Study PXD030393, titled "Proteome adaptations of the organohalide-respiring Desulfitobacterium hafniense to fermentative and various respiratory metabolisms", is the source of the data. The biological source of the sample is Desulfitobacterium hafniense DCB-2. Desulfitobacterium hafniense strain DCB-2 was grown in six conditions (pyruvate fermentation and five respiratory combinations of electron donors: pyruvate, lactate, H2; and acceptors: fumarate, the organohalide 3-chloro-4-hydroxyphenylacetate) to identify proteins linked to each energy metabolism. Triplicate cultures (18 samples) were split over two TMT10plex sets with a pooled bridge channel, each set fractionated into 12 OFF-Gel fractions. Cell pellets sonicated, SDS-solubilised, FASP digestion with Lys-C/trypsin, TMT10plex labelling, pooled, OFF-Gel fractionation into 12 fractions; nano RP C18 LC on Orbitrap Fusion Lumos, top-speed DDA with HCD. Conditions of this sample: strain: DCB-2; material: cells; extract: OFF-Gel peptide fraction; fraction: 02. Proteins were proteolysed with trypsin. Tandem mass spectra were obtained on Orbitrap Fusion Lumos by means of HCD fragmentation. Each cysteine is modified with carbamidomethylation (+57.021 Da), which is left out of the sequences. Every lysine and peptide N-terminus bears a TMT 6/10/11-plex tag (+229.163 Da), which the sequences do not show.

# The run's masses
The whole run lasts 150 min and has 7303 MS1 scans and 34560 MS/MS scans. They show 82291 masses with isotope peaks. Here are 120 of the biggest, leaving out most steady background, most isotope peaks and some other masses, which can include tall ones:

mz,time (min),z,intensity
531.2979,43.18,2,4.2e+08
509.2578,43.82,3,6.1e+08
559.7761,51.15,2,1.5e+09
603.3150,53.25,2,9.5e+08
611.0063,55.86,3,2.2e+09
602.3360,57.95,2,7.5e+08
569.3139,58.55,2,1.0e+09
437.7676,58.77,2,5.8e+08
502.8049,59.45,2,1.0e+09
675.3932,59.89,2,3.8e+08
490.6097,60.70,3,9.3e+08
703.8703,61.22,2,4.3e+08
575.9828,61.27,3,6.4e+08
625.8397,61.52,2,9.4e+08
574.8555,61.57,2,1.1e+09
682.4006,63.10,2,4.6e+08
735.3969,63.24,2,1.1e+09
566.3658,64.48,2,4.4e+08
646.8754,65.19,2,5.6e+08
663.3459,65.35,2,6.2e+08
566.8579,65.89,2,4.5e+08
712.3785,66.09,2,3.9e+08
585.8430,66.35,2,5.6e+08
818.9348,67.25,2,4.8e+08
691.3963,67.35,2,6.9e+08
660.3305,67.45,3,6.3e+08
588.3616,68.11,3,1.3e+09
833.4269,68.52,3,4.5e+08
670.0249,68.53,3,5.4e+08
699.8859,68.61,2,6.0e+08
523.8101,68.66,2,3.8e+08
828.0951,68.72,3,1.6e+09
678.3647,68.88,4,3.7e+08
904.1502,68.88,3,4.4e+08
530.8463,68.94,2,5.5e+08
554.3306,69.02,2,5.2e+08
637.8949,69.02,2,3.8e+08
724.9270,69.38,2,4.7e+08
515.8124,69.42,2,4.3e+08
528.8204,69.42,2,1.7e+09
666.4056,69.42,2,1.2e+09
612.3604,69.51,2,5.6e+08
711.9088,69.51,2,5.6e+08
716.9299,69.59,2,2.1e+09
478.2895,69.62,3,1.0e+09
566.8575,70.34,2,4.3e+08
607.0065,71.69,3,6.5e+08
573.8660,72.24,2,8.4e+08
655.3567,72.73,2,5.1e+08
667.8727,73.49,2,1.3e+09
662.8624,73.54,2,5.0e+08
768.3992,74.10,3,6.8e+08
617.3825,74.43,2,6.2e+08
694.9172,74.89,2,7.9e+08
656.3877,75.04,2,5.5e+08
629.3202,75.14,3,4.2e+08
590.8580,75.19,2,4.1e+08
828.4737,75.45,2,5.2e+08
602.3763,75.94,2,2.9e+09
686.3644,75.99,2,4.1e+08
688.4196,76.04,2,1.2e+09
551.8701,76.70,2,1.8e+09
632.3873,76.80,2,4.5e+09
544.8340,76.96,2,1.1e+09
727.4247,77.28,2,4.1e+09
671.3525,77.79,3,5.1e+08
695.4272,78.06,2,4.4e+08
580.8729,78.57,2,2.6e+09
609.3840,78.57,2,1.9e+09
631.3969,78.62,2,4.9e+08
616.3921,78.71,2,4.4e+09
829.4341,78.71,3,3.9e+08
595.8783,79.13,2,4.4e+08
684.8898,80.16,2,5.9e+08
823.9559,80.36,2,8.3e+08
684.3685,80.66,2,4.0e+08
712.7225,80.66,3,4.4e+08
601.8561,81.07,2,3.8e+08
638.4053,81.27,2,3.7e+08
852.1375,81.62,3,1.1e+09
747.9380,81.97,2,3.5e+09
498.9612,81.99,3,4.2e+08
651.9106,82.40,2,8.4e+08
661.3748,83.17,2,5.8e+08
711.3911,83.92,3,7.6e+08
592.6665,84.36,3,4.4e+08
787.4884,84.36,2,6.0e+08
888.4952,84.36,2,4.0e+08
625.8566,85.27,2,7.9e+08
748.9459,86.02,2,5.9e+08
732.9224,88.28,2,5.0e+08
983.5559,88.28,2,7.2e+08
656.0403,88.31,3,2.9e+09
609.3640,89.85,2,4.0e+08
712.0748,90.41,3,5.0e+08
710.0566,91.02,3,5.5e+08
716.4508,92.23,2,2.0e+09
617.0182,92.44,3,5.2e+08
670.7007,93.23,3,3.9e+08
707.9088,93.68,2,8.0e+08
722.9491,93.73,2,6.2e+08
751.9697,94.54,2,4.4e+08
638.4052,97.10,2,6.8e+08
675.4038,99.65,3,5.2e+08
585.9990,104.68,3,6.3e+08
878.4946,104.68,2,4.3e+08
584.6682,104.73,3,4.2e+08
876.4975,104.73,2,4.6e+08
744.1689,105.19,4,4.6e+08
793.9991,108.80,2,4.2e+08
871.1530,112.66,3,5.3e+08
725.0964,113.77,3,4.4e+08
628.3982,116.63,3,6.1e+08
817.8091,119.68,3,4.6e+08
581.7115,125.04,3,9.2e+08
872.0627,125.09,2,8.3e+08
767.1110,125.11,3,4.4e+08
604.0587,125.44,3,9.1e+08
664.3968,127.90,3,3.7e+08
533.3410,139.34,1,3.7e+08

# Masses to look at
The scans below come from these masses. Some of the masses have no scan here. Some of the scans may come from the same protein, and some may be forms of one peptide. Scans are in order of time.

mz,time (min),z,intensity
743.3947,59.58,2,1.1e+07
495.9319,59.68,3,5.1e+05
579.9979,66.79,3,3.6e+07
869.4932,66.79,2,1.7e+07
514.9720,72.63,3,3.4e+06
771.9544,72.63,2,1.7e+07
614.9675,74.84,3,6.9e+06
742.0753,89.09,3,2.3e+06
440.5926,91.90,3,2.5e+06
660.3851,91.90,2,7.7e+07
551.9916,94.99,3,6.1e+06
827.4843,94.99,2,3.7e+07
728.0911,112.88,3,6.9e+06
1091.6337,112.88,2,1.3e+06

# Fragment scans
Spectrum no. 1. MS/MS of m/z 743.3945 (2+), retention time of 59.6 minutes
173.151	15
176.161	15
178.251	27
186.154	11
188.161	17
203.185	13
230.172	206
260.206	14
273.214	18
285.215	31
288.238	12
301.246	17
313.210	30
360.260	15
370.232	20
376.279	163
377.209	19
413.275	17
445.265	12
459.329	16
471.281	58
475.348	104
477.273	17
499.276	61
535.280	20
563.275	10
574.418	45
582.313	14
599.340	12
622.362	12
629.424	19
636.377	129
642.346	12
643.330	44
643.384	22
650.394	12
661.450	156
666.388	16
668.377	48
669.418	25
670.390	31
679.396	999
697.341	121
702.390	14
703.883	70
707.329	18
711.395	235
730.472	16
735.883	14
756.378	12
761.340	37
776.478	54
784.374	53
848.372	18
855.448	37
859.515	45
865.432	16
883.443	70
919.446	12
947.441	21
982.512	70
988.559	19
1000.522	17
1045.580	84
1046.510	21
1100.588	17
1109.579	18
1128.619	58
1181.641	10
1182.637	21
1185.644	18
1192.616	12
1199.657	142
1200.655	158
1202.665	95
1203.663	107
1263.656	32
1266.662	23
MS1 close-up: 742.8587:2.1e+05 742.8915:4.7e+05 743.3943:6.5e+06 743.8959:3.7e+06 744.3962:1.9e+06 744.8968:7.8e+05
Proposed peptides:
1) M(ox)GEM(ox)DSVVK (90%)
From: Methyl-accepting chemotaxis sensory transducer (Dhaf_0283, B8G0T2)
Fragment matches:
- whole tag, 230.172
- b2-CH4SO, 370.232
- y1, 376.279
- b1, 377.209
- y2, 475.348
- b3-CH4SO, 499.276
- a3, 535.280
- b3, 563.275
- y3, 574.418
- y4, 661.450
- p-CH4SO 2+, 711.395
- b5-CH4SO, 761.340
- y5, 776.478
- b6-CH4SO, 848.372
- y6-CH4SO, 859.515
- b7-CH4SO, 947.441
- y7-CH4SO, 988.559
- y8-CH4SO, 1045.580
- b8-CH4SO, 1046.510
- y8, 1109.579

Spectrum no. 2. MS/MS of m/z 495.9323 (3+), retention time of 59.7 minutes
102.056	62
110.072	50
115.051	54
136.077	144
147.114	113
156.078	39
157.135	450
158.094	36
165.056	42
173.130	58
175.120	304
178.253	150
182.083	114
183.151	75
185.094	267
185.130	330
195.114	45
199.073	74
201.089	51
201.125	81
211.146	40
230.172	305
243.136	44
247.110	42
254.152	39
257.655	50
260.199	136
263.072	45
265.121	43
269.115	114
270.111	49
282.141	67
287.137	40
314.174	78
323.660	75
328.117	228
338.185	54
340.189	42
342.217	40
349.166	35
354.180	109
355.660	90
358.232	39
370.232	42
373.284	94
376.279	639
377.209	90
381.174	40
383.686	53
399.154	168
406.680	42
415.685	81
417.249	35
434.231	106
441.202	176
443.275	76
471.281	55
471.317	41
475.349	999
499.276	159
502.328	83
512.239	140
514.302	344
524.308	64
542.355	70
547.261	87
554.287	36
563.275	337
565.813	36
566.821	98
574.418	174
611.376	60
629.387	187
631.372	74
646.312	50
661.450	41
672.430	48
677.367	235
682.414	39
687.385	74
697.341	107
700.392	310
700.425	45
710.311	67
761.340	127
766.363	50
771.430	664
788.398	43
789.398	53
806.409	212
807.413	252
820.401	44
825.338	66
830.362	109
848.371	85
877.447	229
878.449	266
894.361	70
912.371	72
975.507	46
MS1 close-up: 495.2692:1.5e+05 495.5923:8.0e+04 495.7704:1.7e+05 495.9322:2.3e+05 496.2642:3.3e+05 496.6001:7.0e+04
The same neutral mass as scan 1, in a different charge state and at about the same time. Shared peaks include scan 1's b1, b3, y1, y2, y3 and y4.
Proposed peptides:
1) M(ox)GEM(ox)DSVVK (99%)
From: Methyl-accepting chemotaxis sensory transducer (Dhaf_0283, B8G0T2)
Fragment matches:
- imm E, 102.056
- whole tag, 230.172
- b2-CH4SO, 370.232
- y1, 376.279
- b1, 377.209
- b2, 434.231
- y2, 475.349
- b3-CH4SO, 499.276
- b3, 563.275
- y3, 574.418
- b4-CH4SO, 646.312
- y4, 661.450
- b4, 710.311
- b5-CH4SO, 761.340
- b5, 825.338
- b6-CH4SO, 848.371
- b6-H2O, 894.361
- b6, 912.371

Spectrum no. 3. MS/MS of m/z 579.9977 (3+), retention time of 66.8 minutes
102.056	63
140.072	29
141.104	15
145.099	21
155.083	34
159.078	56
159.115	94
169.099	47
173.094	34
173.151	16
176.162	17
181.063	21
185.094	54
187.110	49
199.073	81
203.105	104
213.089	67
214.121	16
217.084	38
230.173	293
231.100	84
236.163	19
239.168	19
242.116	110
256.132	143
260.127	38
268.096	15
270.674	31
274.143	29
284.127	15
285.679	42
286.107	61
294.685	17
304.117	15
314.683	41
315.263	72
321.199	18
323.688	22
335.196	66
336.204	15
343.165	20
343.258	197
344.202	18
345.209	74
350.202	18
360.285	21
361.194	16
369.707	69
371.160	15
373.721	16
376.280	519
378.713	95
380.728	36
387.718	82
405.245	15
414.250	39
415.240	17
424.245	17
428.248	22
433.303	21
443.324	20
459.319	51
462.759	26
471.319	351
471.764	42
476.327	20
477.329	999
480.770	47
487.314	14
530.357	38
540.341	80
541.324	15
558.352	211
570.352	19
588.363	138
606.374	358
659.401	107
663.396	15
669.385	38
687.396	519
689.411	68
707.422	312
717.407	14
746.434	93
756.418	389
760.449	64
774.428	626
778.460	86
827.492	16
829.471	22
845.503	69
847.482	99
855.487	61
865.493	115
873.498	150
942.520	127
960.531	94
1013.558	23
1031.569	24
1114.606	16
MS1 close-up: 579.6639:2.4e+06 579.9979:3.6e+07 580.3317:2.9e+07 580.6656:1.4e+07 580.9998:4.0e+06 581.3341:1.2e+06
Proposed peptides:
1) IQSESVSATETK (99%)
From: Methyl-accepting chemotaxis sensory transducer (Dhaf_0283, B8G0T2)
Fragment matches:
- imm E, 102.056
- internal AT-CO, 145.099
- internal AT-H2O, 155.083
- internal SA, 159.078
- internal SV-CO, 159.115
- internal SV-H2O, 169.099
- internal AT, 173.094
- internal SV, 187.110
- internal SE-H2O, 199.073
- internal TE-CO, 203.105
- internal TE-H2O, 213.089
- internal SE, 217.084
- whole tag, 230.173
- internal TE, 231.100
- y2 2+, 239.168
- internal SAT-H2O, 242.116
- internal SVS-H2O, 256.132
- internal SAT, 260.127
- internal SVS, 274.143
- internal SES-H2O, 286.107
- y3-H2O 2+, 294.685
- internal SES, 304.117
- a1, 315.263
- b1, 343.258
- y4-H2O 2+, 345.209
- y1, 376.280
- y5-H2O 2+, 380.728
- y6-H2O 2+, 424.245
- a2, 443.324
- y2-H2O, 459.319
- b2, 471.319
- y2, 477.329
- a3, 530.357
- b3-H2O, 540.341
- b3-NH3, 541.324
- b3, 558.352
- y3-H2O, 588.363
- y3, 606.374
- a4, 659.401
- b4-H2O, 669.385
- b4, 687.396
- y4-H2O, 689.411
- y4, 707.422
- a5, 746.434
- b5-H2O, 756.418
- y5-H2O, 760.449
- b5, 774.428
- y5, 778.460
- a6, 845.503
- y6-H2O, 847.482
- b6-H2O, 855.487
- y6, 865.493
- b6, 873.498
- b7-H2O, 942.520
- b7, 960.531
- b8-H2O, 1013.558
- b8, 1031.569
- b9-H2O, 1114.606

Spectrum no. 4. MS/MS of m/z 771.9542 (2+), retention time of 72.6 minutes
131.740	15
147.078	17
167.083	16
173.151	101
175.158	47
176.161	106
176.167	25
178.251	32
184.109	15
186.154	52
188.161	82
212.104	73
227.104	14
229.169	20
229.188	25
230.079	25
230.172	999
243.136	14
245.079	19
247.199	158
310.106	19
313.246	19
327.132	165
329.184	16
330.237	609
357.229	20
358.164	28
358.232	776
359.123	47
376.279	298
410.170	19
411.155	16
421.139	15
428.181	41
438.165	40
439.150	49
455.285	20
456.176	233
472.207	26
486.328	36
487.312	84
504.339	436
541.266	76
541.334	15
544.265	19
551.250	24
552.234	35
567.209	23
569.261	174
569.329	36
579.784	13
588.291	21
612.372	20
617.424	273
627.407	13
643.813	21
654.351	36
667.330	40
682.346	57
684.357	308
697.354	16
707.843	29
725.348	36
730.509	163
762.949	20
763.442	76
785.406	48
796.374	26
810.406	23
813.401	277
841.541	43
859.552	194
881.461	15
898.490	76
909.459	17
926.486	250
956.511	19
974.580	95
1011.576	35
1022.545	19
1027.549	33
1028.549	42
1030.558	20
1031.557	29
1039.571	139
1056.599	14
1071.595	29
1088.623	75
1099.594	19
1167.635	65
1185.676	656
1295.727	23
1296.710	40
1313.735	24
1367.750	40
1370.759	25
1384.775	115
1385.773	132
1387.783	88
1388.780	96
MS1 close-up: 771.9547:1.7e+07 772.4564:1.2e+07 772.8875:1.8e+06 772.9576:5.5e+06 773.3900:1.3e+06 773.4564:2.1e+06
Proposed peptides:
1) QPNDELIQK (99%)
From: Methyl-accepting chemotaxis sensory transducer (Dhaf_0283, B8G0T2)
Fragment matches:
- internal PN-CO, 184.109
- internal PN, 212.104
- internal ND, 230.079
- whole tag, 230.172
- internal EL, 243.136
- internal DE, 245.079
- internal PND, 327.132
- a1, 330.237
- internal DEL, 358.164
- b1, 358.232
- internal NDE, 359.123
- y1, 376.279
- b2, 455.285
- internal PNDE, 456.176
- internal NDEL, 472.207
- y2-H2O, 486.328
- y2-NH3, 487.312
- y2, 504.339
- a3, 541.334
- internal PNDEL, 569.261
- b3, 569.329
- y3, 617.424
- b4-NH3, 667.330
- internal PNDELI, 682.346
- b4, 684.357
- y4, 730.509
- p-H2O 2+, 762.949
- p-NH3 2+, 763.442
- a5, 785.406
- b5-NH3, 796.374
- b5, 813.401
- y5-H2O, 841.541
- y5, 859.552
- a6, 898.490
- b6-NH3, 909.459
- b6, 926.486
- y6, 974.580
- a7, 1011.576
- b7-NH3, 1022.545
- b7, 1039.571
- y7-NH3, 1071.595
- y7, 1088.623
- b8, 1167.635
- y8, 1185.676

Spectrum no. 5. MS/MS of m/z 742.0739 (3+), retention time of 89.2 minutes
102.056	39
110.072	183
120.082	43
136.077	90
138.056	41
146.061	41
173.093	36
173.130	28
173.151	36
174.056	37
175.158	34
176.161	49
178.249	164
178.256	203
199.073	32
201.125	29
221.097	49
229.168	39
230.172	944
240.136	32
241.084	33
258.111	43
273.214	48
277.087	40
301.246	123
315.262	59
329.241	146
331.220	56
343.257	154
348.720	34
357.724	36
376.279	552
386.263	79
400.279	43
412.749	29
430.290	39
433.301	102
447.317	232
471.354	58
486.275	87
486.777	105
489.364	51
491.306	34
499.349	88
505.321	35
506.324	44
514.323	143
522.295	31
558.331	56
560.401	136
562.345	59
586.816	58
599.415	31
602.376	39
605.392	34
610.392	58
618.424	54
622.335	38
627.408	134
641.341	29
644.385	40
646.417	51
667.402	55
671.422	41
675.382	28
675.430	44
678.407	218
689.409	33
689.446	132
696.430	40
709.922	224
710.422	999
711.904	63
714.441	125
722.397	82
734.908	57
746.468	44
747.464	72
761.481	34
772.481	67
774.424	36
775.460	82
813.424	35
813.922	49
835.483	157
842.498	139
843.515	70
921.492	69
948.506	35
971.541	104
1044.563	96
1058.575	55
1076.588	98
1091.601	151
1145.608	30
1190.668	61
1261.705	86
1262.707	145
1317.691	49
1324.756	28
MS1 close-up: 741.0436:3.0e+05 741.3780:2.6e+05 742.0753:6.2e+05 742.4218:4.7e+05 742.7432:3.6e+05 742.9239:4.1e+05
Proposed peptides:
1) LGNISQESSTAAM(ox)EIAK (99%)
From: Methyl-accepting chemotaxis sensory transducer (Dhaf_0283, B8G0T2)
Fragment matches:
- imm E, 102.056
- whole tag, 230.172
- a1, 315.262
- b1, 343.257
- y1, 376.279
- b2, 400.279
- y2-NH3, 430.290
- y2, 447.317
- b3, 514.323
- y3, 560.401
- a4, 599.415
- b4, 627.408
- y4, 689.446
- b5-H2O, 696.430
- b5, 714.441
- y5-CH4SO, 772.481
- b6, 842.498
- y6-CH4SO, 843.515
- b7, 971.541
- b8, 1058.575
- b9, 1145.608
- b11, 1317.691

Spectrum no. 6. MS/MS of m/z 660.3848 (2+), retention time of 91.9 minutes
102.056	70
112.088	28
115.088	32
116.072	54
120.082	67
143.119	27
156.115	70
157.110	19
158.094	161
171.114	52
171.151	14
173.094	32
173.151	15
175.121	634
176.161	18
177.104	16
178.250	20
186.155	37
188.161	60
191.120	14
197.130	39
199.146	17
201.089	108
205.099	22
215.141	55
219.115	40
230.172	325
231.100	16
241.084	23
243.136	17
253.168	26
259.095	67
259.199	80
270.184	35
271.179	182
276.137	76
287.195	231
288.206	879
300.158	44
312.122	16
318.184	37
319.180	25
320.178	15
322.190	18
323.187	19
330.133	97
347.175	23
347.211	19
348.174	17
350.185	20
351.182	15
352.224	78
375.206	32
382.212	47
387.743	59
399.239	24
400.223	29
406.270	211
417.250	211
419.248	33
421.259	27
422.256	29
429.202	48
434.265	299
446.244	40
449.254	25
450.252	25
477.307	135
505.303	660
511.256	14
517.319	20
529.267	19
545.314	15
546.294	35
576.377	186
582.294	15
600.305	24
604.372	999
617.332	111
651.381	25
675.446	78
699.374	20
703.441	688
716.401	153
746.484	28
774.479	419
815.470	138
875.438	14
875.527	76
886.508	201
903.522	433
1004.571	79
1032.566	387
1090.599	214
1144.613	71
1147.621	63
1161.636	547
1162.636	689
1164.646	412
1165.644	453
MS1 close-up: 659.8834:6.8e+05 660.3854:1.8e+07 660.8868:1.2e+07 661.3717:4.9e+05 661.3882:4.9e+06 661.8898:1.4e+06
Proposed peptides:
1) GFAVVAEEIR (99%)
From: Methyl-accepting chemotaxis sensory transducer (Dhaf_0283, B8G0T2)
Fragment matches:
- imm E, 102.056
- imm R-NH3, 112.088
- imm F, 120.082
- internal AV-CO, 143.119
- y1-H2O, 157.110
- y1-NH3, 158.094
- internal AV, 171.114
- internal VV-CO, 171.151
- internal AE-CO, 173.094
- y1, 175.121
- internal FA-CO, 191.120
- internal VV, 199.146
- internal AE, 201.089
- internal EI-CO, 215.141
- internal FA, 219.115
- whole tag, 230.172
- internal EE-CO, 231.100
- internal EE-H2O, 241.084
- internal EI, 243.136
- internal EE, 259.095
- a1, 259.199
- internal AVV, 270.184
- y2-NH3, 271.179
- b1, 287.195
- y2, 288.206
- internal VAE, 300.158
- internal AEE-H2O, 312.122
- internal FAV, 318.184
- internal AEE, 330.133
- y3-H2O, 399.239
- y3-NH3, 400.223
- a2, 406.270
- y3, 417.250
- internal VAEE, 429.202
- b2, 434.265
- a3, 477.307
- b3, 505.303
- y4-NH3, 529.267
- y4, 546.294
- a4, 576.377
- y5-NH3, 600.305
- b4, 604.372
- y5, 617.332
- p-H2O 2+, 651.381
- a5, 675.446
- y6-NH3, 699.374
- b5, 703.441
- y6, 716.401
- a6, 746.484
- b6, 774.479
- y7, 815.470
- a7, 875.527
- y8, 886.508
- b7, 903.522
- a8, 1004.571
- b8, 1032.566

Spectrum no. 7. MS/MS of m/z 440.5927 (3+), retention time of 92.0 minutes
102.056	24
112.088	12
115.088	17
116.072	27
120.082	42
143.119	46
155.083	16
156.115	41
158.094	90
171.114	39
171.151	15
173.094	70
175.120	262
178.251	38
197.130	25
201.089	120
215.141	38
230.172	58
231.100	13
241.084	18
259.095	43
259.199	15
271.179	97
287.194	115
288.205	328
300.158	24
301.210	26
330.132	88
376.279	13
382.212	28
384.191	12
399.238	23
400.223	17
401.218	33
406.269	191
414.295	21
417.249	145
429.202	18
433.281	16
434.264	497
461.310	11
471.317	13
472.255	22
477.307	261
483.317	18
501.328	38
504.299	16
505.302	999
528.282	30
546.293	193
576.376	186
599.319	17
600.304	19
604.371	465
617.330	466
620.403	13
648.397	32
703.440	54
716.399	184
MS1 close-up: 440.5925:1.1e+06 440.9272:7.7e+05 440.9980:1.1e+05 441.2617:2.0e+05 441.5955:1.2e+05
The same neutral mass as scan 6, in a different charge state and at about the same time. The peaks in common include that scan's b4, b5, y1, y2, y3, y4, y5 and y6.
Proposed peptides:
1) GFAVVAEEIR (99%)
From: Methyl-accepting chemotaxis sensory transducer (Dhaf_0283, B8G0T2)
Fragment matches:
- imm E, 102.056
- imm R-NH3, 112.088
- imm F, 120.082
- internal AV-CO, 143.119
- y1-NH3, 158.094
- internal AV, 171.114
- internal AE-CO, 173.094
- y1, 175.120
- internal AE, 201.089
- whole tag, 230.172
- internal EE-CO, 231.100
- internal EE-H2O, 241.084
- internal EE, 259.095
- a1, 259.199
- y2-NH3, 271.179
- b1, 287.194
- y2, 288.205
- internal VAE, 300.158
- internal AEE, 330.132
- y3-H2O, 399.238
- y3-NH3, 400.223
- a2, 406.269
- y3, 417.249
- internal VAEE, 429.202
- b2, 434.264
- a3, 477.307
- b3, 505.302
- y4-H2O, 528.282
- y4, 546.293
- a4, 576.376
- y5-H2O, 599.319
- y5-NH3, 600.304
- b4, 604.371
- y5, 617.330
- b5, 703.440
- y6, 716.399

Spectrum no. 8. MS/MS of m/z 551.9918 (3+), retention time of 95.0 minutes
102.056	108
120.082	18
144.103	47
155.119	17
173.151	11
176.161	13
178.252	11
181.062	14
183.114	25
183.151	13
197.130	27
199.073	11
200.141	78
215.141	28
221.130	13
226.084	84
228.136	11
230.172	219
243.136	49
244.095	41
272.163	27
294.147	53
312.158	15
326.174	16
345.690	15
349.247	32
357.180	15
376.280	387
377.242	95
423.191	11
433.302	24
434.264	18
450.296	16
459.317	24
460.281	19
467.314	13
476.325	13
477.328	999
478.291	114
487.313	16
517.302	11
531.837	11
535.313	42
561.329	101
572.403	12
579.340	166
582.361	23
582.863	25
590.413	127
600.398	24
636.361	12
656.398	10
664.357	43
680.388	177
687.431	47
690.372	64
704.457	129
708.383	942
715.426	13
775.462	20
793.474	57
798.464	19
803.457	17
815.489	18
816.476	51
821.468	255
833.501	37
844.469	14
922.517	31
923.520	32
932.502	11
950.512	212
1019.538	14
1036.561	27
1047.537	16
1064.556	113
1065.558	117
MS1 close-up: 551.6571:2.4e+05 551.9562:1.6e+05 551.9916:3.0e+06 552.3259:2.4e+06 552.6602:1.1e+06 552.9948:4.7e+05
Proposed peptides:
1) FTTEIENITK (99%)
From: Methyl-accepting chemotaxis sensory transducer (Dhaf_0283, B8G0T2)
Fragment matches:
- imm E, 102.056
- imm F, 120.082
- internal IT-H2O, 197.130
- internal NI-CO, 200.141
- internal IT, 215.141
- internal EN-H2O, 226.084
- internal NI, 228.136
- whole tag, 230.172
- internal EI, 243.136
- internal EN, 244.095
- a1, 349.247
- internal IEN, 357.180
- y1, 376.280
- b1, 377.242
- a2, 450.296
- y2-H2O, 459.317
- b2-H2O, 460.281
- y2, 477.328
- b2, 478.291
- b3-H2O, 561.329
- y3-H2O, 572.403
- b3, 579.340
- y3, 590.413
- a4, 680.388
- y4-NH3, 687.431
- b4-H2O, 690.372
- y4, 704.457
- b4, 708.383
- a5, 793.474
- b5-H2O, 803.457
- y5-H2O, 815.489
- y5-NH3, 816.476
- b5, 821.468
- y5, 833.501
- a6, 922.517
- a6 M+1, 923.520
- b6-H2O, 932.502
- b6, 950.512
- a7, 1036.561
- b7-NH3, 1047.537
- b7, 1064.556
- b7 M+1, 1065.558

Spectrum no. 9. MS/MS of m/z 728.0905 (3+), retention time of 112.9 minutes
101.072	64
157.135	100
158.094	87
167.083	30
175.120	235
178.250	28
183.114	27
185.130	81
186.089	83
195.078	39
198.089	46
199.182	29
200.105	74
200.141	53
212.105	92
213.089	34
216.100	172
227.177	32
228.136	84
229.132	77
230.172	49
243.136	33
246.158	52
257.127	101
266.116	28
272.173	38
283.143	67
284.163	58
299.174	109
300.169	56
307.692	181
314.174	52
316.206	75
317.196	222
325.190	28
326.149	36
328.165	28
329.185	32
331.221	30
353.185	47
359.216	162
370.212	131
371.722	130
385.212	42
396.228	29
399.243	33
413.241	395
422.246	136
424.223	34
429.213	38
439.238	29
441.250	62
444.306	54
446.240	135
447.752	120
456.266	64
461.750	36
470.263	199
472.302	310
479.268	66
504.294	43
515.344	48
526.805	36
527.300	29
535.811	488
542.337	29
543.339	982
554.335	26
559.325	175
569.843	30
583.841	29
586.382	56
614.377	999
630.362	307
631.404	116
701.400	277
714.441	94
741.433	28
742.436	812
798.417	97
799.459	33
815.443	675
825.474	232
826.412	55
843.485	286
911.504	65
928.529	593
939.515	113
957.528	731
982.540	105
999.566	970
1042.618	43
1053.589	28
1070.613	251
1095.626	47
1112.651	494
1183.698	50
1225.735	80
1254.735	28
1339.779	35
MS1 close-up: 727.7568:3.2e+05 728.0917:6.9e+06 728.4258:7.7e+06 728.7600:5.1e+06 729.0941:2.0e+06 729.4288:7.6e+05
Proposed peptides:
1) EIAAQTNLLALNAAIEAAR (99%)
From: Methyl-accepting chemotaxis sensory transducer (Dhaf_0283, B8G0T2)
Fragment matches:
- imm Q, 101.072
- internal IA-CO, 157.135
- y1-NH3, 158.094
- y1, 175.120
- internal IA, 185.130
- internal NA, 186.089
- internal TN-H2O, 198.089
- internal LL-CO, 199.182
- internal AQ, 200.105
- internal NL-CO, 200.141
- internal TN, 216.100
- internal LL, 227.177
- internal NL, 228.136
- y2-NH3, 229.132
- whole tag, 230.172
- internal IE, 243.136
- y2, 246.158
- internal NAA, 257.127
- internal ALN, 299.174
- y3-NH3, 300.169
- internal AIE, 314.174
- y3, 317.196
- internal TNL, 329.185
- a1, 331.221
- b1, 359.216
- internal ALNA, 370.212
- internal AAIE, 385.212
- y4-NH3, 429.213
- a2, 444.306
- y4, 446.240
- b2, 472.302
- a3, 515.344
- b3, 543.339
- y5, 559.325
- a4, 586.382
- b4, 614.377
- y6, 630.362
- y7, 701.400
- a5, 714.441
- b5, 742.436
- y8-NH3, 798.417
- y8, 815.443
- b6-H2O, 825.474
- b6, 843.485
- y9-NH3, 911.504
- y9, 928.529
- b7-H2O, 939.515
- b7, 957.528
- y10-NH3, 982.540
- y10, 999.566
- a8, 1042.618
- b8-NH3, 1053.589
- b8, 1070.613
- y11-NH3, 1095.626
- y11, 1112.651
- b9, 1183.698
- y12, 1225.735
- b10, 1254.735
- y13, 1339.779

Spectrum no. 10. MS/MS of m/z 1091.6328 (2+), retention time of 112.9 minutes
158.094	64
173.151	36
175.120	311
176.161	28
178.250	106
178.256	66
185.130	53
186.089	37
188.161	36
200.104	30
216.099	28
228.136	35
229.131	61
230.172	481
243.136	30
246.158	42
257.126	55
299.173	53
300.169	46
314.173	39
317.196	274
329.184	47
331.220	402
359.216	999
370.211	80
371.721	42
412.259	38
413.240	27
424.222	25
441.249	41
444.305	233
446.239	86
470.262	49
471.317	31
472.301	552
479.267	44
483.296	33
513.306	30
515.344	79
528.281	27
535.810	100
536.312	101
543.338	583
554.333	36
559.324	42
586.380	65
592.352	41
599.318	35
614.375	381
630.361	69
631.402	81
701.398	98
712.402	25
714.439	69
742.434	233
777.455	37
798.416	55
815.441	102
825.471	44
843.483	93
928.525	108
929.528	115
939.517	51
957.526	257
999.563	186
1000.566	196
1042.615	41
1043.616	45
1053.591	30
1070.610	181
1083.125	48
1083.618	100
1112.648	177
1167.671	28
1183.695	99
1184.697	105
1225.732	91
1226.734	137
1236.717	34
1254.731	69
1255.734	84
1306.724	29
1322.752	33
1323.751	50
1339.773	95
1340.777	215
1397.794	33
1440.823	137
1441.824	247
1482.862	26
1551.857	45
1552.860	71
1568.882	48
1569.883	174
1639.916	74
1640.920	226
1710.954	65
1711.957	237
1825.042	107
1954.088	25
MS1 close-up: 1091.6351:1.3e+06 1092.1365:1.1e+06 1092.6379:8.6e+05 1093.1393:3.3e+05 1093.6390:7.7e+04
Same neutral mass as scan 9, in a different charge state and at about the same time. Recurring here: that scan's y6, y7, y8, y9, y10, y11, y12 and y13.
Proposed peptides:
1) EIAAQTNLLALNAAIEAAR (99%)
From: Methyl-accepting chemotaxis sensory transducer (Dhaf_0283, B8G0T2)
Fragment matches:
- y1-NH3, 158.094
- y1, 175.120
- internal IA, 185.130
- internal NA, 186.089
- internal AQ, 200.104
- internal TN, 216.099
- internal NL, 228.136
- y2-NH3, 229.131
- whole tag, 230.172
- internal IE, 243.136
- y2, 246.158
- internal NAA, 257.126
- internal ALN, 299.173
- y3-NH3, 300.169
- internal AIE, 314.173
- y3, 317.196
- internal TNL, 329.184
- a1, 331.220
- b1, 359.216
- internal ALNA, 370.211
- internal NLLA, 412.259
- a2, 444.305
- y4, 446.239
- b2, 472.301
- a3, 515.344
- b3, 543.338
- y5, 559.324
- a4, 586.380
- b4, 614.375
- y6, 630.361
- y7, 701.398
- y14-NH3 2+, 712.402
- a5, 714.439
- b5, 742.434
- y8-NH3, 798.416
- y8, 815.441
- b6-H2O, 825.471
- b6, 843.483
- y9, 928.525
- a7, 929.528
- b7-H2O, 939.517
- b7, 957.526
- y10, 999.563
- y10 M+1, 1000.566
- a8, 1042.615
- a8 M+1, 1043.616
- b8-NH3, 1053.591
- b8, 1070.610
- p-NH3 2+, 1083.125
- p-NH3 2+ M+1, 1083.618
- y11, 1112.648
- b9, 1183.695
- b9 M+1, 1184.697
- y12, 1225.732
- a10, 1226.734
- b10-H2O, 1236.717
- b10, 1254.731
- b10 M+1, 1255.734
- y13-NH3, 1322.752
- y13-NH3 M+1, 1323.751
- y13, 1339.773
- y14, 1440.823
- y15-NH3, 1551.857
- y15-NH3 M+1, 1552.860
- y15, 1568.882
- y16, 1639.916
- y17, 1710.954

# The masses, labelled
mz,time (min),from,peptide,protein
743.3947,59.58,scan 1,M(ox)GEM(ox)DSVVK,Methyl-accepting chemotaxis sensory transducer (B8G0T2)
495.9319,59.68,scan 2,M(ox)GEM(ox)DSVVK,Methyl-accepting chemotaxis sensory transducer (B8G0T2)
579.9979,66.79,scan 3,IQSESVSATETK,Methyl-accepting chemotaxis sensory transducer (B8G0T2)
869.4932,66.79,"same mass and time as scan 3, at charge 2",IQSESVSATETK,Methyl-accepting chemotaxis sensory transducer (B8G0T2)
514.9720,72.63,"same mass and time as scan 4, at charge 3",QPNDELIQK,Methyl-accepting chemotaxis sensory transducer (B8G0T2)
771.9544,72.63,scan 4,QPNDELIQK,Methyl-accepting chemotaxis sensory transducer (B8G0T2)
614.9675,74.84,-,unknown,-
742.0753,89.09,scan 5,LGNISQESSTAAM(ox)EIAK,Methyl-accepting chemotaxis sensory transducer (B8G0T2)
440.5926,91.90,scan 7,GFAVVAEEIR,Methyl-accepting chemotaxis sensory transducer (B8G0T2)
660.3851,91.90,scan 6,GFAVVAEEIR,Methyl-accepting chemotaxis sensory transducer (B8G0T2)
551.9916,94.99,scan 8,FTTEIENITK,Methyl-accepting chemotaxis sensory transducer (B8G0T2)
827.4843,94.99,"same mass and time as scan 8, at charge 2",FTTEIENITK,Methyl-accepting chemotaxis sensory transducer (B8G0T2)
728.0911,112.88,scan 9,EIAAQTNLLALNAAIEAAR,Methyl-accepting chemotaxis sensory transducer (B8G0T2)
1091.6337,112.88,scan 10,EIAAQTNLLALNAAIEAAR,Methyl-accepting chemotaxis sensory transducer (B8G0T2)

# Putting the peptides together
- Scans 1, 2, 3, 4, 5, 6, 7, 8, 9 and 10: 7 peptides of Methyl-accepting chemotaxis sensory transducer (Dhaf_0283, B8G0T2). These scans cover residues 67-75, 251-267, 365-383, 390-399, 408-417 and 430-450 of its 541 residues.